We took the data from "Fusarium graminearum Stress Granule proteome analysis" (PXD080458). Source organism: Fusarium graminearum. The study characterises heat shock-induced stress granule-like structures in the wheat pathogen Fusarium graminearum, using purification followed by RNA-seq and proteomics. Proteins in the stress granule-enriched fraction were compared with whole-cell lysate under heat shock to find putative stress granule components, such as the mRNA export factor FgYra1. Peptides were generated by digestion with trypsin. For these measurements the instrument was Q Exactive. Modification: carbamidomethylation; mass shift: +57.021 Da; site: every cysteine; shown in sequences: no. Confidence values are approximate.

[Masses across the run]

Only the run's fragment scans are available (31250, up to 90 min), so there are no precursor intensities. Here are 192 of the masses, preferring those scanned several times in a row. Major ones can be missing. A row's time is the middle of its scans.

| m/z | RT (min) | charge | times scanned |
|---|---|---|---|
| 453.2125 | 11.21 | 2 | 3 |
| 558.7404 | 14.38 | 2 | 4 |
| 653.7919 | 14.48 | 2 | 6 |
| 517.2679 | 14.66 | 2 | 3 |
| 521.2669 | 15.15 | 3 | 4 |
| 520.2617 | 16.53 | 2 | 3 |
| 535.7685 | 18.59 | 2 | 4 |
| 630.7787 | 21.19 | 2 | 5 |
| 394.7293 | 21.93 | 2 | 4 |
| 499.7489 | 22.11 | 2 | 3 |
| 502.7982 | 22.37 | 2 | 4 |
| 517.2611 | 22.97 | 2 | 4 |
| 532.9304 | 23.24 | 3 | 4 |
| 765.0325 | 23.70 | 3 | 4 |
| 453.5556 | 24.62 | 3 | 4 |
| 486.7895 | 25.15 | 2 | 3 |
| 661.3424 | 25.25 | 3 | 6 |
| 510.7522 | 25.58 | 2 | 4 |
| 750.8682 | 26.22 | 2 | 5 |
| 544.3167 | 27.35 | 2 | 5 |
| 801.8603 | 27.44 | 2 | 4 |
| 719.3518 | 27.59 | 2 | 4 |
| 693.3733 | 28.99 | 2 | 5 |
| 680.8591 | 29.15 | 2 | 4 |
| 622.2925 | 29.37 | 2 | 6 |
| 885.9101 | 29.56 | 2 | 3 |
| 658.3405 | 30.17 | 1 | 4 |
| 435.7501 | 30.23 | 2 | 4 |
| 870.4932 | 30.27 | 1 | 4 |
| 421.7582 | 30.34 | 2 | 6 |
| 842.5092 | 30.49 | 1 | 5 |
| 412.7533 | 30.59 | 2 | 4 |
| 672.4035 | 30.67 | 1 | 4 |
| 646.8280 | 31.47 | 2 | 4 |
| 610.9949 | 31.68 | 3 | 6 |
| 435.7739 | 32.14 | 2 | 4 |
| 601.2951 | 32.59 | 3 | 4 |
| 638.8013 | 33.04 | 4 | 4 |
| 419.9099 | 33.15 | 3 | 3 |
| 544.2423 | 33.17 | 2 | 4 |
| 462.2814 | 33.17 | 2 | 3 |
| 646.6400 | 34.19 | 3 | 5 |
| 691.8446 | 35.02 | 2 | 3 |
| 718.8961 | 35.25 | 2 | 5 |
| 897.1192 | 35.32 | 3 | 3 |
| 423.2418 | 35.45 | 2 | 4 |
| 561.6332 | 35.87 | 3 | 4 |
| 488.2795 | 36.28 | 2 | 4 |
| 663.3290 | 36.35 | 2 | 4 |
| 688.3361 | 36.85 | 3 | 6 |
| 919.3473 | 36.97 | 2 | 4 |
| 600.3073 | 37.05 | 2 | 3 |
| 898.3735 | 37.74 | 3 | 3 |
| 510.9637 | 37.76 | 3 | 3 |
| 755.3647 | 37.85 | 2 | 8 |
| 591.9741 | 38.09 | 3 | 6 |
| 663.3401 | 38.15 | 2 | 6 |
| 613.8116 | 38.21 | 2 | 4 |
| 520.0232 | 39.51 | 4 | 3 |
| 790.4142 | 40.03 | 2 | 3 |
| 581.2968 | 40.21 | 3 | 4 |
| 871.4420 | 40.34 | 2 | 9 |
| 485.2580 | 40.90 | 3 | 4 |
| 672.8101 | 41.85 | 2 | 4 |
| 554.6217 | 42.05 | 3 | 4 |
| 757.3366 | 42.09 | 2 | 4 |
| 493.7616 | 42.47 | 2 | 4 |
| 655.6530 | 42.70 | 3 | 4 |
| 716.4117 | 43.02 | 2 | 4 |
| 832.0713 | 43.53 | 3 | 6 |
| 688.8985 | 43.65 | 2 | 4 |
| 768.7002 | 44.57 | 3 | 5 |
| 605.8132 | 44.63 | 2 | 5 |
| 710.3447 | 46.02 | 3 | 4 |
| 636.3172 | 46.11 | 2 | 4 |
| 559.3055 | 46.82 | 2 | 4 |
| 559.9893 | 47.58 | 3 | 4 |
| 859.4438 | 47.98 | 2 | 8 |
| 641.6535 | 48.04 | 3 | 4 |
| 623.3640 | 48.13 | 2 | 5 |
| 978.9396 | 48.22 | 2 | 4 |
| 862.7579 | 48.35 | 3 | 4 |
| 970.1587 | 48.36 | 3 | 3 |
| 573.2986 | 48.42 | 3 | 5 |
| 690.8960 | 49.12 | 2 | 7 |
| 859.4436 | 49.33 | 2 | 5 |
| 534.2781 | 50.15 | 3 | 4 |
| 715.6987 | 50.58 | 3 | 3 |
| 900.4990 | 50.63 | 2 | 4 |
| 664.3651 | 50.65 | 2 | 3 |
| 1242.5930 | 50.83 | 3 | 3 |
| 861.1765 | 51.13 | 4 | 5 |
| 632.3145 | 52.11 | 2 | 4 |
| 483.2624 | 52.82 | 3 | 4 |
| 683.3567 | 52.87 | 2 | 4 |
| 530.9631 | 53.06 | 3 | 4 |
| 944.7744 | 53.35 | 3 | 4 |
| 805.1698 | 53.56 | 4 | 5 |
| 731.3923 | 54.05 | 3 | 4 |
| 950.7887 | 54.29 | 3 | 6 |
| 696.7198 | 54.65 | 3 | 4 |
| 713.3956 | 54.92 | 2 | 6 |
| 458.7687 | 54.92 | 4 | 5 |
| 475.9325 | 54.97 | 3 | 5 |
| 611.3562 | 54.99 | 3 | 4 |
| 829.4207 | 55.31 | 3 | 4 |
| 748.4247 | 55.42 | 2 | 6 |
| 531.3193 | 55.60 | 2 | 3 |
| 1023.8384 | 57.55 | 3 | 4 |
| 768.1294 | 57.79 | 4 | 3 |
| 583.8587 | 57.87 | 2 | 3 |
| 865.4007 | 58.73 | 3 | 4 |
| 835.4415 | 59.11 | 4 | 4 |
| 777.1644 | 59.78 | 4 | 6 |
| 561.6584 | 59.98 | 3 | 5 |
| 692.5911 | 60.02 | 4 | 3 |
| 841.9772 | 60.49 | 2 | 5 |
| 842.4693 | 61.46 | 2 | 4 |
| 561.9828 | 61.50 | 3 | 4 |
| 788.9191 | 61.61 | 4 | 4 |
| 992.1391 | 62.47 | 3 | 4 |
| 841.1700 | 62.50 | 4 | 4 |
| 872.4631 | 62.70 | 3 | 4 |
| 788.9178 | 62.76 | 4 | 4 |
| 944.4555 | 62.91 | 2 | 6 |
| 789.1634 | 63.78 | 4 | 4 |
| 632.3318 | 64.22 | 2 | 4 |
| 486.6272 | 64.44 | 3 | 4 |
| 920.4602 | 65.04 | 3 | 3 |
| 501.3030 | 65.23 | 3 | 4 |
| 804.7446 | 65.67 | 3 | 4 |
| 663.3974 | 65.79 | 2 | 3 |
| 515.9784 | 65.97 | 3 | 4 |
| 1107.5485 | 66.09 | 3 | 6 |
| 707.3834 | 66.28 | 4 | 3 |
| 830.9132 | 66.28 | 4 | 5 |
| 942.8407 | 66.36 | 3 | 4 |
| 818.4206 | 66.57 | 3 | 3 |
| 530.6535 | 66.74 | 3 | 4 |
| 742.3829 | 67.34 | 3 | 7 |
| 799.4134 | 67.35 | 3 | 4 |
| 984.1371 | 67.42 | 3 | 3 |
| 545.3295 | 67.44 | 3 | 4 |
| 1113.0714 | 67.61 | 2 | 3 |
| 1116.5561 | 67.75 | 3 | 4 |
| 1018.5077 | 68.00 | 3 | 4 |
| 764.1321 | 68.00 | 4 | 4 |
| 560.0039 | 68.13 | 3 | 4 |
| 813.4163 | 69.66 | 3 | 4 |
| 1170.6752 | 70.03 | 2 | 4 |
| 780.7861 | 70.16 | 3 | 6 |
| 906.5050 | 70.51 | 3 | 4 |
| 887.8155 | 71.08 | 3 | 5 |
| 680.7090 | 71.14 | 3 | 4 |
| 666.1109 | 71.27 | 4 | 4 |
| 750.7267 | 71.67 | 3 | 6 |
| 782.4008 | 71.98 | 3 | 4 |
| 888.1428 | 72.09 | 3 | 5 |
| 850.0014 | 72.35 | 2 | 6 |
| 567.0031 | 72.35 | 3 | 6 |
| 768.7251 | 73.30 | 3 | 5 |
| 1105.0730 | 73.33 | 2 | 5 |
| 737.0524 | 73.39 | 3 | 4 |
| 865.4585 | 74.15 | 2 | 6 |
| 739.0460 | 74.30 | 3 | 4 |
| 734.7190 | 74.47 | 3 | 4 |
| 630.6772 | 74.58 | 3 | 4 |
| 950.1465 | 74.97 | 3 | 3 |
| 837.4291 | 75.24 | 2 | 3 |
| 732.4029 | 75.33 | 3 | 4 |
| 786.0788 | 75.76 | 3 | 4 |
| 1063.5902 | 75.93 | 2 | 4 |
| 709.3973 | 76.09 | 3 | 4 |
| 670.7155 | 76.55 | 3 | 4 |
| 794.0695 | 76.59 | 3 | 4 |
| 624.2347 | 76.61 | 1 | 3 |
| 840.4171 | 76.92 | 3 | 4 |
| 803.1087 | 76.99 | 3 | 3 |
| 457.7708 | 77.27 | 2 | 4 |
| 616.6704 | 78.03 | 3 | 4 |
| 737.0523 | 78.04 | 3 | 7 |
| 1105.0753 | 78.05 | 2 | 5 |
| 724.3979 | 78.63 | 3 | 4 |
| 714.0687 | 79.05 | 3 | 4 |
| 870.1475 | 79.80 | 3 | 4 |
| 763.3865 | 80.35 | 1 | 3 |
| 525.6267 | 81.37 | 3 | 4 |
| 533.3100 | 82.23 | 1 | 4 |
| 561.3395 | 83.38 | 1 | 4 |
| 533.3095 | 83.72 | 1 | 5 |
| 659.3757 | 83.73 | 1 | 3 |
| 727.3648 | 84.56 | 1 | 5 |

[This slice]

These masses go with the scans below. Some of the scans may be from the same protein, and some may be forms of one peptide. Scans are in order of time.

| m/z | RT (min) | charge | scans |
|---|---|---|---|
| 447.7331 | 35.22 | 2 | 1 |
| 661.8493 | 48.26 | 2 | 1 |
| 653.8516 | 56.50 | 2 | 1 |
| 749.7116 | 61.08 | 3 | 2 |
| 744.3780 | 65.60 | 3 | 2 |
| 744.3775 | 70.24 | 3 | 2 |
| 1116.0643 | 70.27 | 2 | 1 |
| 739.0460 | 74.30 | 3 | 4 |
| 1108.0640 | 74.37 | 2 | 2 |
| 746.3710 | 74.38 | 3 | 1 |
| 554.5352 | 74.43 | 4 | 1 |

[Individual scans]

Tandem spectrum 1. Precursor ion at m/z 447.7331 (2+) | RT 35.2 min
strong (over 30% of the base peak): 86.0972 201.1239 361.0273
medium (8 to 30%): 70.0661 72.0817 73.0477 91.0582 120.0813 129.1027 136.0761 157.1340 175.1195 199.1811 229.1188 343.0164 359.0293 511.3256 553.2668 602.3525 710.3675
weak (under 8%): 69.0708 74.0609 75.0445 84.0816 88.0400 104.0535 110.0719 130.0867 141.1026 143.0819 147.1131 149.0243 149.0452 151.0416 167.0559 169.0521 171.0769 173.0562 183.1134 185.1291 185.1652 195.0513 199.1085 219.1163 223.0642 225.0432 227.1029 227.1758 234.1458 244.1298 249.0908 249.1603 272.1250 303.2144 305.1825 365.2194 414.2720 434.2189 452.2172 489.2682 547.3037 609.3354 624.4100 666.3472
Peak identities: y1 147.11 | y2 234.15 | y3 305.18 | y4 452.22 | y5 553.27 | y6 666.35 | b2 229.12 | y1-H2O 129.10 | y1-NH3 130.09 | y5-CH4SO 489.27 | y6-CH4SO 602.35 | a1 88.04 | a2 201.12 | imm(T) 74.06 | imm(K-NH3) 84.08 | imm(L/I) 86.10 | imm(M) 104.05
Possible peptides: {"DLITM[Oxidation]ASK": "high, 99%"}
Source protein: rRNA 2'-O-methyltransferase fibrillarin (FUG_LOCUS512013, A0A2H3HP16, Gibberella zeae)

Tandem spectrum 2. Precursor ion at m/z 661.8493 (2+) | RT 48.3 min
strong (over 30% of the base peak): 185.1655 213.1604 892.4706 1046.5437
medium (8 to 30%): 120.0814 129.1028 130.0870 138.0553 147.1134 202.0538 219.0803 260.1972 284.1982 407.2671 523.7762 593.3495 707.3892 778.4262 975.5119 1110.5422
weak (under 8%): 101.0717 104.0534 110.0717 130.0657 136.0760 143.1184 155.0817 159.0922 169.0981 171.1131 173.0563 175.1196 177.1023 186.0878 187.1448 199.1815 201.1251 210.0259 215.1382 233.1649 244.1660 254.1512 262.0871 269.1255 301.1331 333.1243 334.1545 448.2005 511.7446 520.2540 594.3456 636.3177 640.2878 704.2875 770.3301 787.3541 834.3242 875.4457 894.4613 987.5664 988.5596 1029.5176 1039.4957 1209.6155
Peak identities: y1 147.11 | y2 260.20 | y3 407.27 | y4 593.35 | y5 707.39 | y6 778.43 | y7 892.47 | y8^2 520.25 | y9 1110.54 | y10 1209.62 | b2 213.16 | b3 284.20 | y1-H2O 129.10 | y1-NH3 130.09 | y7-NH3 875.45 | y8-CH4SO 975.51 | y8-NH3^2 511.74 | y9-CH4SO 1046.54 | a2 185.17 | int(VA-CO) 143.12 | int(VA) 171.11 | int(NA) 186.09 | int(AM[Oxidation]) 219.08 | int(M[Oxidation]N) 262.09 | int(NW) 301.13 | int(AM[Oxidation]N) 333.12 | int(WF) 334.15 | int(NWF) 448.20 | imm(M) 104.05 | imm(F) 120.08 | imm(W) 159.09
Possible peptides: {"IVAM[Oxidation]NANWFLK": "high, 99%"}
Source protein: rRNA 2'-O-methyltransferase fibrillarin (FUG_LOCUS512013, A0A2H3HP16, Gibberella zeae)

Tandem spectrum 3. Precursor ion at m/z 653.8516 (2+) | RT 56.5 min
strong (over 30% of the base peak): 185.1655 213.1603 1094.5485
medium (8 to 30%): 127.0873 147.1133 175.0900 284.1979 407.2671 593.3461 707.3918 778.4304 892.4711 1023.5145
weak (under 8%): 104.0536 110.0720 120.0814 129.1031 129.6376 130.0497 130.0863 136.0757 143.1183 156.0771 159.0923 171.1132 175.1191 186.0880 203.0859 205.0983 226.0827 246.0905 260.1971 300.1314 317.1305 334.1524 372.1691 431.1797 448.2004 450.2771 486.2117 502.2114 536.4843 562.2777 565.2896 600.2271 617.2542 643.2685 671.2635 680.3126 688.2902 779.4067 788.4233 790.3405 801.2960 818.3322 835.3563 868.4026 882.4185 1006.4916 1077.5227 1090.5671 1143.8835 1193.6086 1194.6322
Relative to scan 2, the neutral mass is about 16.00 Da lighter. The peaks in common include scan 2's b3, y1, y2, y3, y4, y5, y6 and y7. Shifted by that mass: that scan's y9 to 1094.55, y10 to 1193.61.
Peak identities: y1 147.11 | y2 260.20 | y3 407.27 | y4 593.35 | y5 707.39 | y6 778.43 | y7 892.47 | y8 1023.51 | y9 1094.55 | y10 1193.61 | b2 213.16 | b3 284.20 | y1-H2O 129.10 | y1-NH3 130.09 | y8-NH3 1006.49 | y9-NH3 1077.52 | a2 185.17 | int(VA-CO) 143.12 | int(VA) 171.11 | int(AM-CO) 175.09 | int(NA) 186.09 | int(AM) 203.09 | int(MN) 246.09 | int(NAN) 300.13 | int(AMN) 317.13 | int(ANW) 372.17 | int(NWF) 448.20 | int(NANW) 486.21 | imm(M) 104.05 | imm(F) 120.08 | imm(W) 159.09
Possible peptides: {"IVAMNANWFLK": "high, 99%"}
Source protein: rRNA 2'-O-methyltransferase fibrillarin (FUG_LOCUS512013, A0A2H3HP16, Gibberella zeae)

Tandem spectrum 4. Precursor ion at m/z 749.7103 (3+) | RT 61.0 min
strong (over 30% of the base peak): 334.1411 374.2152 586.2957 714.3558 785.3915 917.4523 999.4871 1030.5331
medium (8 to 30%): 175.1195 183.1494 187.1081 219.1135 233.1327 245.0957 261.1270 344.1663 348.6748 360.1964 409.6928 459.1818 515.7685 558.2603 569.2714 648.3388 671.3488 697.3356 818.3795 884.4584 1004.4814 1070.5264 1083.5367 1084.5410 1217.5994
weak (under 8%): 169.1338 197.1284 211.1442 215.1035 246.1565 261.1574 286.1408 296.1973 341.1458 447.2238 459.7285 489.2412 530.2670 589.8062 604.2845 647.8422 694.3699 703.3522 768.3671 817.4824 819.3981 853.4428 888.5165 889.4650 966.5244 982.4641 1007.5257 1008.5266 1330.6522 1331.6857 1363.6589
Peak identities: y1 175.12 | y2 246.16 | y3 374.22 | y4 489.24 | y5 586.30 | y6 714.36 | y7 785.39 | y8 884.46 | y9 999.49 | y10 1070.53 | y11 1217.60 | b2 261.13 | b3 360.20 | b5 604.28 | b6 703.35 | b7 818.38 | b8 917.45 | b9 1030.53 | b12 1363.66 | y5-NH3 569.27 | y6-H2O^2 348.67 | y7-NH3 768.37 | y9-NH3 982.46 | b2-CH4SO 197.13 | b3-CH4SO 296.20 | a2 233.13 | int(VD-CO) 187.11 | int(VD) 215.10 | int(FA) 219.11 | int(PM[Oxidation]) 245.10 | int(ADV) 286.14 | int(FAD) 334.14 | int(QPD) 341.15 | int(VPM[Oxidation]) 344.17 | int(IFAD) 447.22 | int(PM[Oxidation]VDV) 558.26 | int(PM[Oxidation]VDVI) 671.35
Possible peptides: {"M[Oxidation]IVPM[Oxidation]VDVIFADVAQPDQAR": "high, 99%"}
Source protein: rRNA 2'-O-methyltransferase fibrillarin (FUG_LOCUS512013, A0A2H3HP16, Gibberella zeae)

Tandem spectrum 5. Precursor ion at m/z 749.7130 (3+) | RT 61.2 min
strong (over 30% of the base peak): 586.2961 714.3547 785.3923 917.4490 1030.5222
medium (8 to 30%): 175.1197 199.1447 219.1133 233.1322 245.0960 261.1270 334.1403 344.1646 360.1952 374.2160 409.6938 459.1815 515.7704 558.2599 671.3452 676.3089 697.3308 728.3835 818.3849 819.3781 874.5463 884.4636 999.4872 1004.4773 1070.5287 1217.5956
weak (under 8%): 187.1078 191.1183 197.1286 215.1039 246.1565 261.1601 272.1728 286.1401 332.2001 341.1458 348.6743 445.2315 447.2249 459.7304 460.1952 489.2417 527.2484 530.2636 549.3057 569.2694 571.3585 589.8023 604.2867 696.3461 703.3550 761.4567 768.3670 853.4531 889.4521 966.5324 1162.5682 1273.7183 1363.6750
Same precursor as scan 4 and at about the same time. The peaks in common include scan 4's y4, y5, y6, y7, y8, y9, y10 and y11.
Peak identities: y1 175.12 | y2 246.16 | y3 374.22 | y4 489.24 | y5 586.30 | y6 714.35 | y7 785.39 | y8 884.46 | y9 999.49 | y10 1070.53 | y11 1217.60 | b2 261.13 | b3 360.20 | b5 604.29 | b6 703.36 | b7 818.38 | b8 917.45 | b12 1363.68 | y5-NH3 569.27 | y6-H2O 696.35 | y6-NH3 697.33 | y6-H2O^2 348.67 | y7-NH3 768.37 | y10-NH3^2 527.25 | b2-CH4SO 197.13 | b8-CH4SO 853.45 | b9-CH4SO 966.53 | a2 233.13 | a3 332.20 | a8 889.45 | precursor-CH4SO^3 728.38 | int(VD-CO) 187.11 | int(FA-CO) 191.12 | int(VD) 215.10 | int(FA) 219.11 | int(PM[Oxidation]) 245.10 | int(IF) 261.16 | int(ADV) 286.14 | int(FAD) 334.14 | int(QPD) 341.15 | int(VPM[Oxidation]) 344.16 | int(IFAD) 447.22 | int(PM[Oxidation]VDV) 558.26 | int(PM[Oxidation]VDVI) 671.35
Possible peptides: {"M[Oxidation]IVPM[Oxidation]VDVIFADVAQPDQAR": "high, 99%"}
Source protein: rRNA 2'-O-methyltransferase fibrillarin (FUG_LOCUS512013, A0A2H3HP16, Gibberella zeae)

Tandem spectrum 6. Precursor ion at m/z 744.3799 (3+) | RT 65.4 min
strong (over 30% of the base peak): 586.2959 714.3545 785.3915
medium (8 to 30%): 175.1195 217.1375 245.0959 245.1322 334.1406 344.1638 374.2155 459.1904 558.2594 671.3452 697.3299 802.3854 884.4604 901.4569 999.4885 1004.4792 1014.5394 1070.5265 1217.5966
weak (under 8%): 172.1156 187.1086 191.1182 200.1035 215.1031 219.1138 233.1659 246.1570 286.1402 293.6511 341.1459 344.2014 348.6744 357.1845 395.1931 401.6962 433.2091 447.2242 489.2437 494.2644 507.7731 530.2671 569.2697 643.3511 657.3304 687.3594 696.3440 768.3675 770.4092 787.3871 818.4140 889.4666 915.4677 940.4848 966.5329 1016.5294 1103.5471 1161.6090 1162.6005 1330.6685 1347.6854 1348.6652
Compared with scan 4, the neutral mass is about 15.99 Da lighter. Recurring here: that scan's y4, y5, y6, y7, y8, y9, y10 and y11. Moved by the same mass: that scan's b2 to 245.13, b3 to 344.20, b6 to 687.36, b7 to 802.39, b8 to 901.46.
Peak identities: y1 175.12 | y2 246.16 | y3 374.22 | y4 489.24 | y5 586.30 | y5^2 293.65 | y6 714.35 | y7 785.39 | y8 884.46 | y9 999.49 | y10 1070.53 | y11 1217.60 | y12 1330.67 | b2 245.13 | b3 344.20 | b6 687.36 | b7 802.39 | b8 901.46 | b9 1014.54 | b10 1161.61 | y5-NH3 569.27 | y6-H2O 696.34 | y6-NH3 697.33 | y6-H2O^2 348.67 | y7-NH3 768.37 | y12-NH3^2 657.33 | a2 217.14 | int(VD-CO) 187.11 | int(FA-CO) 191.12 | int(AQ) 200.10 | int(VD) 215.10 | int(FA) 219.11 | int(PM[Oxidation]) 245.10 | int(ADV) 286.14 | int(FAD) 334.14 | int(QPD) 341.15 | int(VPM[Oxidation]) 344.16 | int(FADV) 433.21 | int(IFAD) 447.22 | int(PM[Oxidation]VD) 459.19 | int(PM[Oxidation]VDV) 558.26 | int(PM[Oxidation]VDVI) 671.35
Possible peptides: {"MIVPM[Oxidation]VDVIFADVAQPDQAR": "high, 99%"}
Source protein: rRNA 2'-O-methyltransferase fibrillarin (FUG_LOCUS512013, A0A2H3HP16, Gibberella zeae)

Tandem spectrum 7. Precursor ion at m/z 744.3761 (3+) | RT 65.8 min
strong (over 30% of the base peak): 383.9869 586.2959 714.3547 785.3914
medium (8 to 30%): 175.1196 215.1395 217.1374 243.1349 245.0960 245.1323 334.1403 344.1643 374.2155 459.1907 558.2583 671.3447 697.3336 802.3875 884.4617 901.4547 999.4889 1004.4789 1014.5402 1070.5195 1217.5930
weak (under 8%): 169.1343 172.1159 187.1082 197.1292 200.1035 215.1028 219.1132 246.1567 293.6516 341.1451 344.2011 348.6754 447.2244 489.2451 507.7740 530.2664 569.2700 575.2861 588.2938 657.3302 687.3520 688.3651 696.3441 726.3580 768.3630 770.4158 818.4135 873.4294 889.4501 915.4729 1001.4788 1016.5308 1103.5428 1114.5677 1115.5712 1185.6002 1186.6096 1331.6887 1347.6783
Same precursor as scan 6 and at about the same time. Shared peaks include scan 6's y5, y5^2, y6, y7, y8, y9, y10 and y11.
Peak identities: y1 175.12 | y2 246.16 | y3 374.22 | y4 489.25 | y5 586.30 | y5^2 293.65 | y6 714.35 | y7 785.39 | y8 884.46 | y9 999.49 | y10 1070.52 | y11 1217.59 | b2 245.13 | b3 344.20 | b5 588.29 | b6 687.35 | b7 802.39 | b8 901.45 | b9 1014.54 | b12 1347.68 | y5-NH3 569.27 | y6-H2O 696.34 | y6-NH3 697.33 | y6-H2O^2 348.68 | y7-NH3 768.36 | y12-NH3^2 657.33 | a2 217.14 | int(VP-CO) 169.13 | int(VD-CO) 187.11 | int(VP) 197.13 | int(AQ) 200.10 | int(VD) 215.10 | int(FA) 219.11 | int(PM[Oxidation]) 245.10 | int(FAD) 334.14 | int(QPD) 341.15 | int(VPM[Oxidation]) 344.16 | int(IFAD) 447.22 | int(PM[Oxidation]VD) 459.19 | int(PM[Oxidation]VDV) 558.26 | int(PM[Oxidation]VDVI) 671.34
Possible peptides: {"MIVPM[Oxidation]VDVIFADVAQPDQAR": "high, 99%"}
Source protein: rRNA 2'-O-methyltransferase fibrillarin (FUG_LOCUS512013, A0A2H3HP16, Gibberella zeae)

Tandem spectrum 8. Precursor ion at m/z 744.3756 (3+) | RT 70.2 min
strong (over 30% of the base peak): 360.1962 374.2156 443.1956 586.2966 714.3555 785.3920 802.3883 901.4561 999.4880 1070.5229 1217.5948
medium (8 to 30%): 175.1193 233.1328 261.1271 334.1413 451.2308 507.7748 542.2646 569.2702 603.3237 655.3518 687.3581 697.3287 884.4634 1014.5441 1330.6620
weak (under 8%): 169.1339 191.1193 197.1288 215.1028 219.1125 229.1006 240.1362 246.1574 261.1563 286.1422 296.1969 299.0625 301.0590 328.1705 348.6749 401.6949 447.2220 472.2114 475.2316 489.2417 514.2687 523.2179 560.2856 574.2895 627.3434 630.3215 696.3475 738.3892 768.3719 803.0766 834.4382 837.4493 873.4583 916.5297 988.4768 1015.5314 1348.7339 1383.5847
Same precursor as scan 7, but 4 min later. A modification may sit on another residue here, which would move the fragments between the two sites. Shared peaks include scan 7's y4, y5, y6, y7, y8, y9, y10 and y11.
Peak identities: y1 175.12 | y2 246.16 | y3 374.22 | y4 489.24 | y5 586.30 | y6 714.36 | y7 785.39 | y8 884.46 | y9 999.49 | y10 1070.52 | y11 1217.59 | b2 261.13 | b3 360.20 | b6 687.36 | b7 802.39 | b8 901.46 | b9 1014.54 | y4-NH3 472.21 | y5-NH3 569.27 | y6-H2O 696.35 | y6-NH3 697.33 | y6-H2O^2 348.67 | y7-NH3 768.37 | b2-CH4SO 197.13 | b3-CH4SO 296.20 | b7-CH4SO 738.39 | a2 233.13 | a8 873.46 | int(FA-CO) 191.12 | int(VD) 215.10 | int(FA) 219.11 | int(PM) 229.10 | int(ADV) 286.14 | int(VPM) 328.17 | int(FAD) 334.14 | int(PMVD) 443.20 | int(IFAD) 447.22 | int(PMVDV) 542.26 | int(PMVDVI) 655.35
Possible peptides: {"M[Oxidation]IVPMVDVIFADVAQPDQAR": "high, 99%"}
Source protein: rRNA 2'-O-methyltransferase fibrillarin (FUG_LOCUS512013, A0A2H3HP16, Gibberella zeae)

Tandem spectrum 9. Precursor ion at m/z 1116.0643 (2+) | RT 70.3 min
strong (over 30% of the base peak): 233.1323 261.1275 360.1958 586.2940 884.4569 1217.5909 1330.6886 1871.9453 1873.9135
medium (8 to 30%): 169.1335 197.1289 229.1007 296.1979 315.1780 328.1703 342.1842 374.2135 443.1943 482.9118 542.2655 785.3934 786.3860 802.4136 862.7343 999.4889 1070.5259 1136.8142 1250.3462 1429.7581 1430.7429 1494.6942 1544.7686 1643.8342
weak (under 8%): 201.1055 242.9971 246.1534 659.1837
Same neutral mass as scan 6, in a different charge state, but 5 min later. A modification may sit on another residue here, which would move the fragments between the two sites. The peaks in common include scan 6's y3, y5, y7, y8, y9, y10, y11 and y12.
Peak identities: y2 246.15 | y3 374.21 | y5 586.29 | y7 785.39 | y8 884.46 | y9 999.49 | y10 1070.53 | y11 1217.59 | y12 1330.69 | y13 1429.76 | y14 1544.77 | y15 1643.83 | y17 1871.95 | b2 261.13 | b3 360.20 | b2-CH4SO 197.13 | b3-CH4SO 296.20 | b3-H2O 342.18 | a2 233.13 | int(PM-CO) 201.11 | int(PM) 229.10 | int(VPM) 328.17 | int(PMVD) 443.19 | int(PMVDV) 542.27
Possible peptides: {"M[Oxidation]IVPMVDVIFADVAQPDQAR": "high, 99%"}
Source protein: rRNA 2'-O-methyltransferase fibrillarin (FUG_LOCUS512013, A0A2H3HP16, Gibberella zeae)

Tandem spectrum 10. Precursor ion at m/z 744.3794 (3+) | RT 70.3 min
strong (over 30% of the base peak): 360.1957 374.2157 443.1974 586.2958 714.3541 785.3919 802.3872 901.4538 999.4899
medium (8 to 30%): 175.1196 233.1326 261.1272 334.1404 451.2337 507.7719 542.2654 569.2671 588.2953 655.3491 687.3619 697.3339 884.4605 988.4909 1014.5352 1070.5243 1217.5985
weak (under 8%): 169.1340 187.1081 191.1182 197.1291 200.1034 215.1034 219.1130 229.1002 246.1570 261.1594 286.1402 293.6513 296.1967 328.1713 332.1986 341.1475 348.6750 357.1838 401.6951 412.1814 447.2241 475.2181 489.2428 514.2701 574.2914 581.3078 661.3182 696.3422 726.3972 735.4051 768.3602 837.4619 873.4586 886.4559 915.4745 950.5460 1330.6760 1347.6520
The same precursor as scan 6, but 5 min later. A modification may sit on another residue here, which would move the fragments between the two sites. The peaks in common include that scan's y5^2, y6, y7, y8, y9, y10, y11 and y12.
Peak identities: y1 175.12 | y2 246.16 | y3 374.22 | y4 489.24 | y5 586.30 | y5^2 293.65 | y6 714.35 | y7 785.39 | y8 884.46 | y9 999.49 | y10 1070.52 | y11 1217.60 | y12 1330.68 | b2 261.13 | b3 360.20 | b5 588.30 | b6 687.36 | b7 802.39 | b8 901.45 | b9 1014.54 | y5-NH3 569.27 | y6-H2O 696.34 | y6-NH3 697.33 | y6-H2O^2 348.68 | y7-NH3 768.36 | b2-CH4SO 197.13 | b3-CH4SO 296.20 | b9-CH4SO 950.55 | a2 233.13 | a3 332.20 | a8 873.46 | int(VD-CO) 187.11 | int(FA-CO) 191.12 | int(AQ) 200.10 | int(VD) 215.10 | int(FA) 219.11 | int(PM) 229.10 | int(IF) 261.16 | int(ADV) 286.14 | int(VPM) 328.17 | int(FAD) 334.14 | int(QPD) 341.15 | int(AQPD) 412.18 | int(PMVD) 443.20 | int(IFAD) 447.22 | int(PMVDV) 542.27 | int(PMVDVI) 655.35
Possible peptides: {"M[Oxidation]IVPMVDVIFADVAQPDQAR": "high, 99%"}
Source protein: rRNA 2'-O-methyltransferase fibrillarin (FUG_LOCUS512013, A0A2H3HP16, Gibberella zeae)

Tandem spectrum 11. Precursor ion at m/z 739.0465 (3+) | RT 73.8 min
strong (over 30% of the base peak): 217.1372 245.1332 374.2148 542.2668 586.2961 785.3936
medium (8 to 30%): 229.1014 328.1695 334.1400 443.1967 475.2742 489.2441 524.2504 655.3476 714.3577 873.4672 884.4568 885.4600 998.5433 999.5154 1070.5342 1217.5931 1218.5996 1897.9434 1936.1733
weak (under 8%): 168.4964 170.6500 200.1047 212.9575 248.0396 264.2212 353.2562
Relative to scan 8, the neutral mass is about 15.99 Da lighter. Shared peaks include scan 8's y3, y4, y5, y6, y7, y8, y10 and y11. Shifted by that mass: that scan's b2 to 245.13, b8 to 885.46, b9 to 998.54.
Peak identities: y3 374.21 | y4 489.24 | y5 586.30 | y6 714.36 | y7 785.39 | y8 884.46 | y10 1070.53 | y11 1217.59 | b2 245.13 | b8 885.46 | b9 998.54 | a2 217.14 | int(AQ) 200.10 | int(PM) 229.10 | int(VPM) 328.17 | int(FAD) 334.14 | int(PMVD) 443.20 | int(PMVDV) 542.27 | int(PMVDVI) 655.35 | y11 iso1 1218.60
Possible peptides: {"MIVPMVDVIFADVAQPDQAR": "high, 99%"}
Source protein: rRNA 2'-O-methyltransferase fibrillarin (FUG_LOCUS512013, A0A2H3HP16, Gibberella zeae)

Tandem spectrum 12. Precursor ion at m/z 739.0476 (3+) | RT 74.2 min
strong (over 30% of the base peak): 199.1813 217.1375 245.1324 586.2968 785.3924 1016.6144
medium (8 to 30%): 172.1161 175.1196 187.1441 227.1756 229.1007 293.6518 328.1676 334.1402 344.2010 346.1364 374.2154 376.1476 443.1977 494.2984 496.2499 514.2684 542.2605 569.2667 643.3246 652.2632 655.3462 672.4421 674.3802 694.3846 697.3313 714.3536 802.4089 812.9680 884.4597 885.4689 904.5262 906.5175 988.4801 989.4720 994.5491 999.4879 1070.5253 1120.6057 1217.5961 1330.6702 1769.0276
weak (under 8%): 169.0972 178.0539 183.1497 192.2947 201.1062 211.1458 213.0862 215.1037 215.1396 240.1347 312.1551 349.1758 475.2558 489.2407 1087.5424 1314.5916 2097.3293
The same precursor as scan 11 and at about the same time. Recurring here: that scan's y3, y4, y5, y6, y7, y8, y10 and y11.
Peak identities: y1 175.12 | y3 374.22 | y4 489.24 | y5 586.30 | y5^2 293.65 | y6 714.35 | y7 785.39 | y8 884.46 | y9 999.49 | y10 1070.53 | y11 1217.60 | y12 1330.67 | b2 245.13 | b3 344.20 | y5-NH3 569.27 | y6-NH3 697.33 | a2 217.14 | int(PM-CO) 201.11 | int(PD) 213.09 | int(VD) 215.10 | int(PM) 229.10 | int(VPM) 328.17 | int(FAD) 334.14 | int(PMVD) 443.20 | int(DVIF) 475.26 | int(PMVDVI) 655.35
Possible peptides: {"MIVPMVDVIFADVAQPDQAR": "high, 99%"}
Source protein: rRNA 2'-O-methyltransferase fibrillarin (FUG_LOCUS512013, A0A2H3HP16, Gibberella zeae)

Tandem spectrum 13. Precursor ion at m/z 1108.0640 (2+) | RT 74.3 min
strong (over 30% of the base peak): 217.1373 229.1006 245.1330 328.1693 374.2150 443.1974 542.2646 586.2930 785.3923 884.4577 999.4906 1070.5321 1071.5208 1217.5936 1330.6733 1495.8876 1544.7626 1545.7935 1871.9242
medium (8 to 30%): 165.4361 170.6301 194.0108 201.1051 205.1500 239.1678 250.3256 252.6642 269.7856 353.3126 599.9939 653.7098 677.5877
Same neutral mass as scan 11, at another charge and at about the same time. Shared peaks include that scan's b2, y3, y5, y7, y8, y10 and y11.
Peak identities: y3 374.22 | y5 586.29 | y7 785.39 | y8 884.46 | y9 999.49 | y10 1070.53 | y11 1217.59 | y12 1330.67 | y14 1544.76 | y17 1871.92 | b2 245.13 | a2 217.14 | int(PM-CO) 201.11 | int(PM) 229.10 | int(VPM) 328.17 | int(PMVD) 443.20 | int(PMVDV) 542.26
Possible peptides: {"MIVPMVDVIFADVAQPDQAR": "high, 99%"}
Source protein: rRNA 2'-O-methyltransferase fibrillarin (FUG_LOCUS512013, A0A2H3HP16, Gibberella zeae)

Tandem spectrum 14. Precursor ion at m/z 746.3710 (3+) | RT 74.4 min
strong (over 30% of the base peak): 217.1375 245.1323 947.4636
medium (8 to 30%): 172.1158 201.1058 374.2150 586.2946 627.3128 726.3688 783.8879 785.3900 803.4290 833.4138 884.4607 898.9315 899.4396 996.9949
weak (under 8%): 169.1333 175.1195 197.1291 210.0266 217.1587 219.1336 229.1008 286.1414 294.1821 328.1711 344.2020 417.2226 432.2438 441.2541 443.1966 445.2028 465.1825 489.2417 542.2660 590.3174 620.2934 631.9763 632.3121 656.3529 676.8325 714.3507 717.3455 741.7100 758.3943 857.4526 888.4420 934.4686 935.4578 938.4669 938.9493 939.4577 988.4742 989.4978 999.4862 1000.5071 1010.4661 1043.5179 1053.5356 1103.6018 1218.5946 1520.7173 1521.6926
Against scan 12, the neutral mass is about 21.97 Da heavier. Recurring here: that scan's b3, y1, y3, y4, y5, y6, y7 and y8.
Peak identities: y1 175.12 | y3 374.22 | y4 489.24 | y5 586.29 | y6 714.35 | y7 785.39 | y8 884.46 | y11^2 620.29 | y12^2 676.83 | y13^2 726.37 | y14^2 783.89 | y15^2 833.41 | y16^2 898.93 | y17^2 947.46 | y17^3 631.98 | y18^2 996.99 | y19^2 1053.54 | b2 245.13 | b3 344.20 | b4 441.25 | y17-NH3^2 938.95 | y18-NH3^2 988.47 | a2 217.14 | int(VP-CO) 169.13 | int(VP) 197.13 | int(PM-CO) 201.11 | int(PM) 229.10 | int(VPM) 328.17 | int(PMVD) 443.20 | int(PMVDV) 542.27 | y17^3 iso1 632.31 | y16^2 iso1 899.44 | y17-NH3^2 iso1 939.46
Possible peptides: {"MIVPMVDVIFADVAQPDQAR with a sodium ion in place of a proton (+21.982 Da); the site is not settled": "fairly high, 90%"}
Source protein: rRNA 2'-O-methyltransferase fibrillarin (FUG_LOCUS512013, A0A2H3HP16, Gibberella zeae)

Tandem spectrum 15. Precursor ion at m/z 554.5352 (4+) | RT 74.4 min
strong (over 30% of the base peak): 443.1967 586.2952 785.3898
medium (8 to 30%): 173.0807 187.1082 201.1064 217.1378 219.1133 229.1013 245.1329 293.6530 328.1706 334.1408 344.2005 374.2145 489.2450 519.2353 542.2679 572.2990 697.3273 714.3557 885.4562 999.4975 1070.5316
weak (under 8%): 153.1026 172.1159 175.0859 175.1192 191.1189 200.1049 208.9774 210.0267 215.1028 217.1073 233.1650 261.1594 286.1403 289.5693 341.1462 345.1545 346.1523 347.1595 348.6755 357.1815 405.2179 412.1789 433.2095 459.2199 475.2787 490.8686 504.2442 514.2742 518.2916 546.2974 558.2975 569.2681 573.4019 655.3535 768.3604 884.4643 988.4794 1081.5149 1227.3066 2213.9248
Same neutral mass as scan 13, at another charge and at about the same time. The peaks in common include scan 13's b2, y3, y5, y7, y8, y9 and y10.
Peak identities: y1 175.12 | y3 374.21 | y4 489.25 | y5 586.30 | y5^2 293.65 | y6 714.36 | y7 785.39 | y8 884.46 | y9 999.50 | y10 1070.53 | b2 245.13 | b3 344.20 | b5 572.30 | b8 885.46 | y3-NH3 357.18 | y5-NH3 569.27 | y6-NH3 697.33 | y6-H2O^2 348.68 | y7-NH3 768.36 | a2 217.14 | int(VD-CO) 187.11 | int(FA-CO) 191.12 | int(AQ) 200.10 | int(PM-CO) 201.11 | int(VD) 215.10 | int(FA) 219.11 | int(PM) 229.10 | int(IF-CO) 233.17 | int(IF) 261.16 | int(ADV) 286.14 | int(VPM) 328.17 | int(FAD) 334.14 | int(QPD) 341.15 | int(FADV) 433.21 | int(PMVD) 443.20 | int(PMVDV) 542.27 | int(PMVDVI) 655.35
Possible peptides: {"MIVPMVDVIFADVAQPDQAR": "high, 99%"}
Source protein: rRNA 2'-O-methyltransferase fibrillarin (FUG_LOCUS512013, A0A2H3HP16, Gibberella zeae)

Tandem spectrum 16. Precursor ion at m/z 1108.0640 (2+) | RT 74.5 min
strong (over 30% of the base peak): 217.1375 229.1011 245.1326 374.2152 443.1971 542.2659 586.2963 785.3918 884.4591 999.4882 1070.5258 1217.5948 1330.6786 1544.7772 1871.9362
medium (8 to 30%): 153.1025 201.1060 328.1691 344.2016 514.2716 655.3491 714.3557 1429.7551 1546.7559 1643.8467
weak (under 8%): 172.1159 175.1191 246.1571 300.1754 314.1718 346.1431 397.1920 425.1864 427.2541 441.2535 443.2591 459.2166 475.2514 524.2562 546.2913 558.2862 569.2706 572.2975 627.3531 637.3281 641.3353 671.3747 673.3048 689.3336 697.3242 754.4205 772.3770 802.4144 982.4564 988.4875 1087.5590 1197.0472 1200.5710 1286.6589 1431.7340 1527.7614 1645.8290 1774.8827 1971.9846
Same precursor as scan 13 and at about the same time. The peaks in common include scan 13's y7, y8, y9, y10, y11, y12, y14 and y17.
Peak identities: y1 175.12 | y2 246.16 | y3 374.22 | y5 586.30 | y6 714.36 | y7 785.39 | y8 884.46 | y9 999.49 | y10 1070.53 | y11 1217.59 | y12 1330.68 | y13 1429.76 | y14 1544.78 | y15 1643.85 | y16 1774.88 | y17 1871.94 | b2 245.13 | b3 344.20 | b4 441.25 | b5 572.30 | y5-NH3 569.27 | y6-NH3 697.32 | y9-NH3 982.46 | y11-NH3 1200.57 | y14-NH3 1527.76 | a2 217.14 | int(PM-CO) 201.11 | int(PM) 229.10 | int(VDV) 314.17 | int(VPM) 328.17 | int(MVD) 346.14 | int(VDVI) 427.25 | int(PMVD) 443.20 | int(PMVDV) 542.27 | int(PMVDVI) 655.35
Possible peptides: {"MIVPMVDVIFADVAQPDQAR": "high, 99%"}
Source protein: rRNA 2'-O-methyltransferase fibrillarin (FUG_LOCUS512013, A0A2H3HP16, Gibberella zeae)

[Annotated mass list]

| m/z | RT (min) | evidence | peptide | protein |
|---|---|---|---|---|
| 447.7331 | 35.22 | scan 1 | DLITM[Oxidation]ASK | rRNA 2'-O-methyltransferase fibrillarin (A0A2H3HP16) |
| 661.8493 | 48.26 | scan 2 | IVAM[Oxidation]NANWFLK | rRNA 2'-O-methyltransferase fibrillarin (A0A2H3HP16) |
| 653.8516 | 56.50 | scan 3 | IVAMNANWFLK | rRNA 2'-O-methyltransferase fibrillarin (A0A2H3HP16) |
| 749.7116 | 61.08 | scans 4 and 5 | M[Oxidation]IVPM[Oxidation]VDVIFADVAQPDQAR | rRNA 2'-O-methyltransferase fibrillarin (A0A2H3HP16) |
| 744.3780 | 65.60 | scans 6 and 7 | MIVPM[Oxidation]VDVIFADVAQPDQAR | rRNA 2'-O-methyltransferase fibrillarin (A0A2H3HP16) |
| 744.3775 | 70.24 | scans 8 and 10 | M[Oxidation]IVPMVDVIFADVAQPDQAR | rRNA 2'-O-methyltransferase fibrillarin (A0A2H3HP16) |
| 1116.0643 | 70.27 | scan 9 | M[Oxidation]IVPMVDVIFADVAQPDQAR | rRNA 2'-O-methyltransferase fibrillarin (A0A2H3HP16) |
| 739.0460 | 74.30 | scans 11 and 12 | MIVPMVDVIFADVAQPDQAR | rRNA 2'-O-methyltransferase fibrillarin (A0A2H3HP16) |
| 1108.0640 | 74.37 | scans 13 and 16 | MIVPMVDVIFADVAQPDQAR | rRNA 2'-O-methyltransferase fibrillarin (A0A2H3HP16) |
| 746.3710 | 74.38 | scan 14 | MIVPMVDVIFADVAQPDQAR plus a sodium ion in place of a proton (+21.982 Da), site not determined | rRNA 2'-O-methyltransferase fibrillarin (A0A2H3HP16) |
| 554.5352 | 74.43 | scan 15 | MIVPMVDVIFADVAQPDQAR | rRNA 2'-O-methyltransferase fibrillarin (A0A2H3HP16) |

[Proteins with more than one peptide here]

- Scans 1, 2, 3, 4, 5, 6, 7, 8, 9, 10, 11, 12, 13, 14, 15 and 16: 3 peptides of rRNA 2'-O-methyltransferase fibrillarin (FUG_LOCUS512013, A0A2H3HP16, Gibberella zeae). These scans cover residues 205-212 and 231-261 of its 324 residues.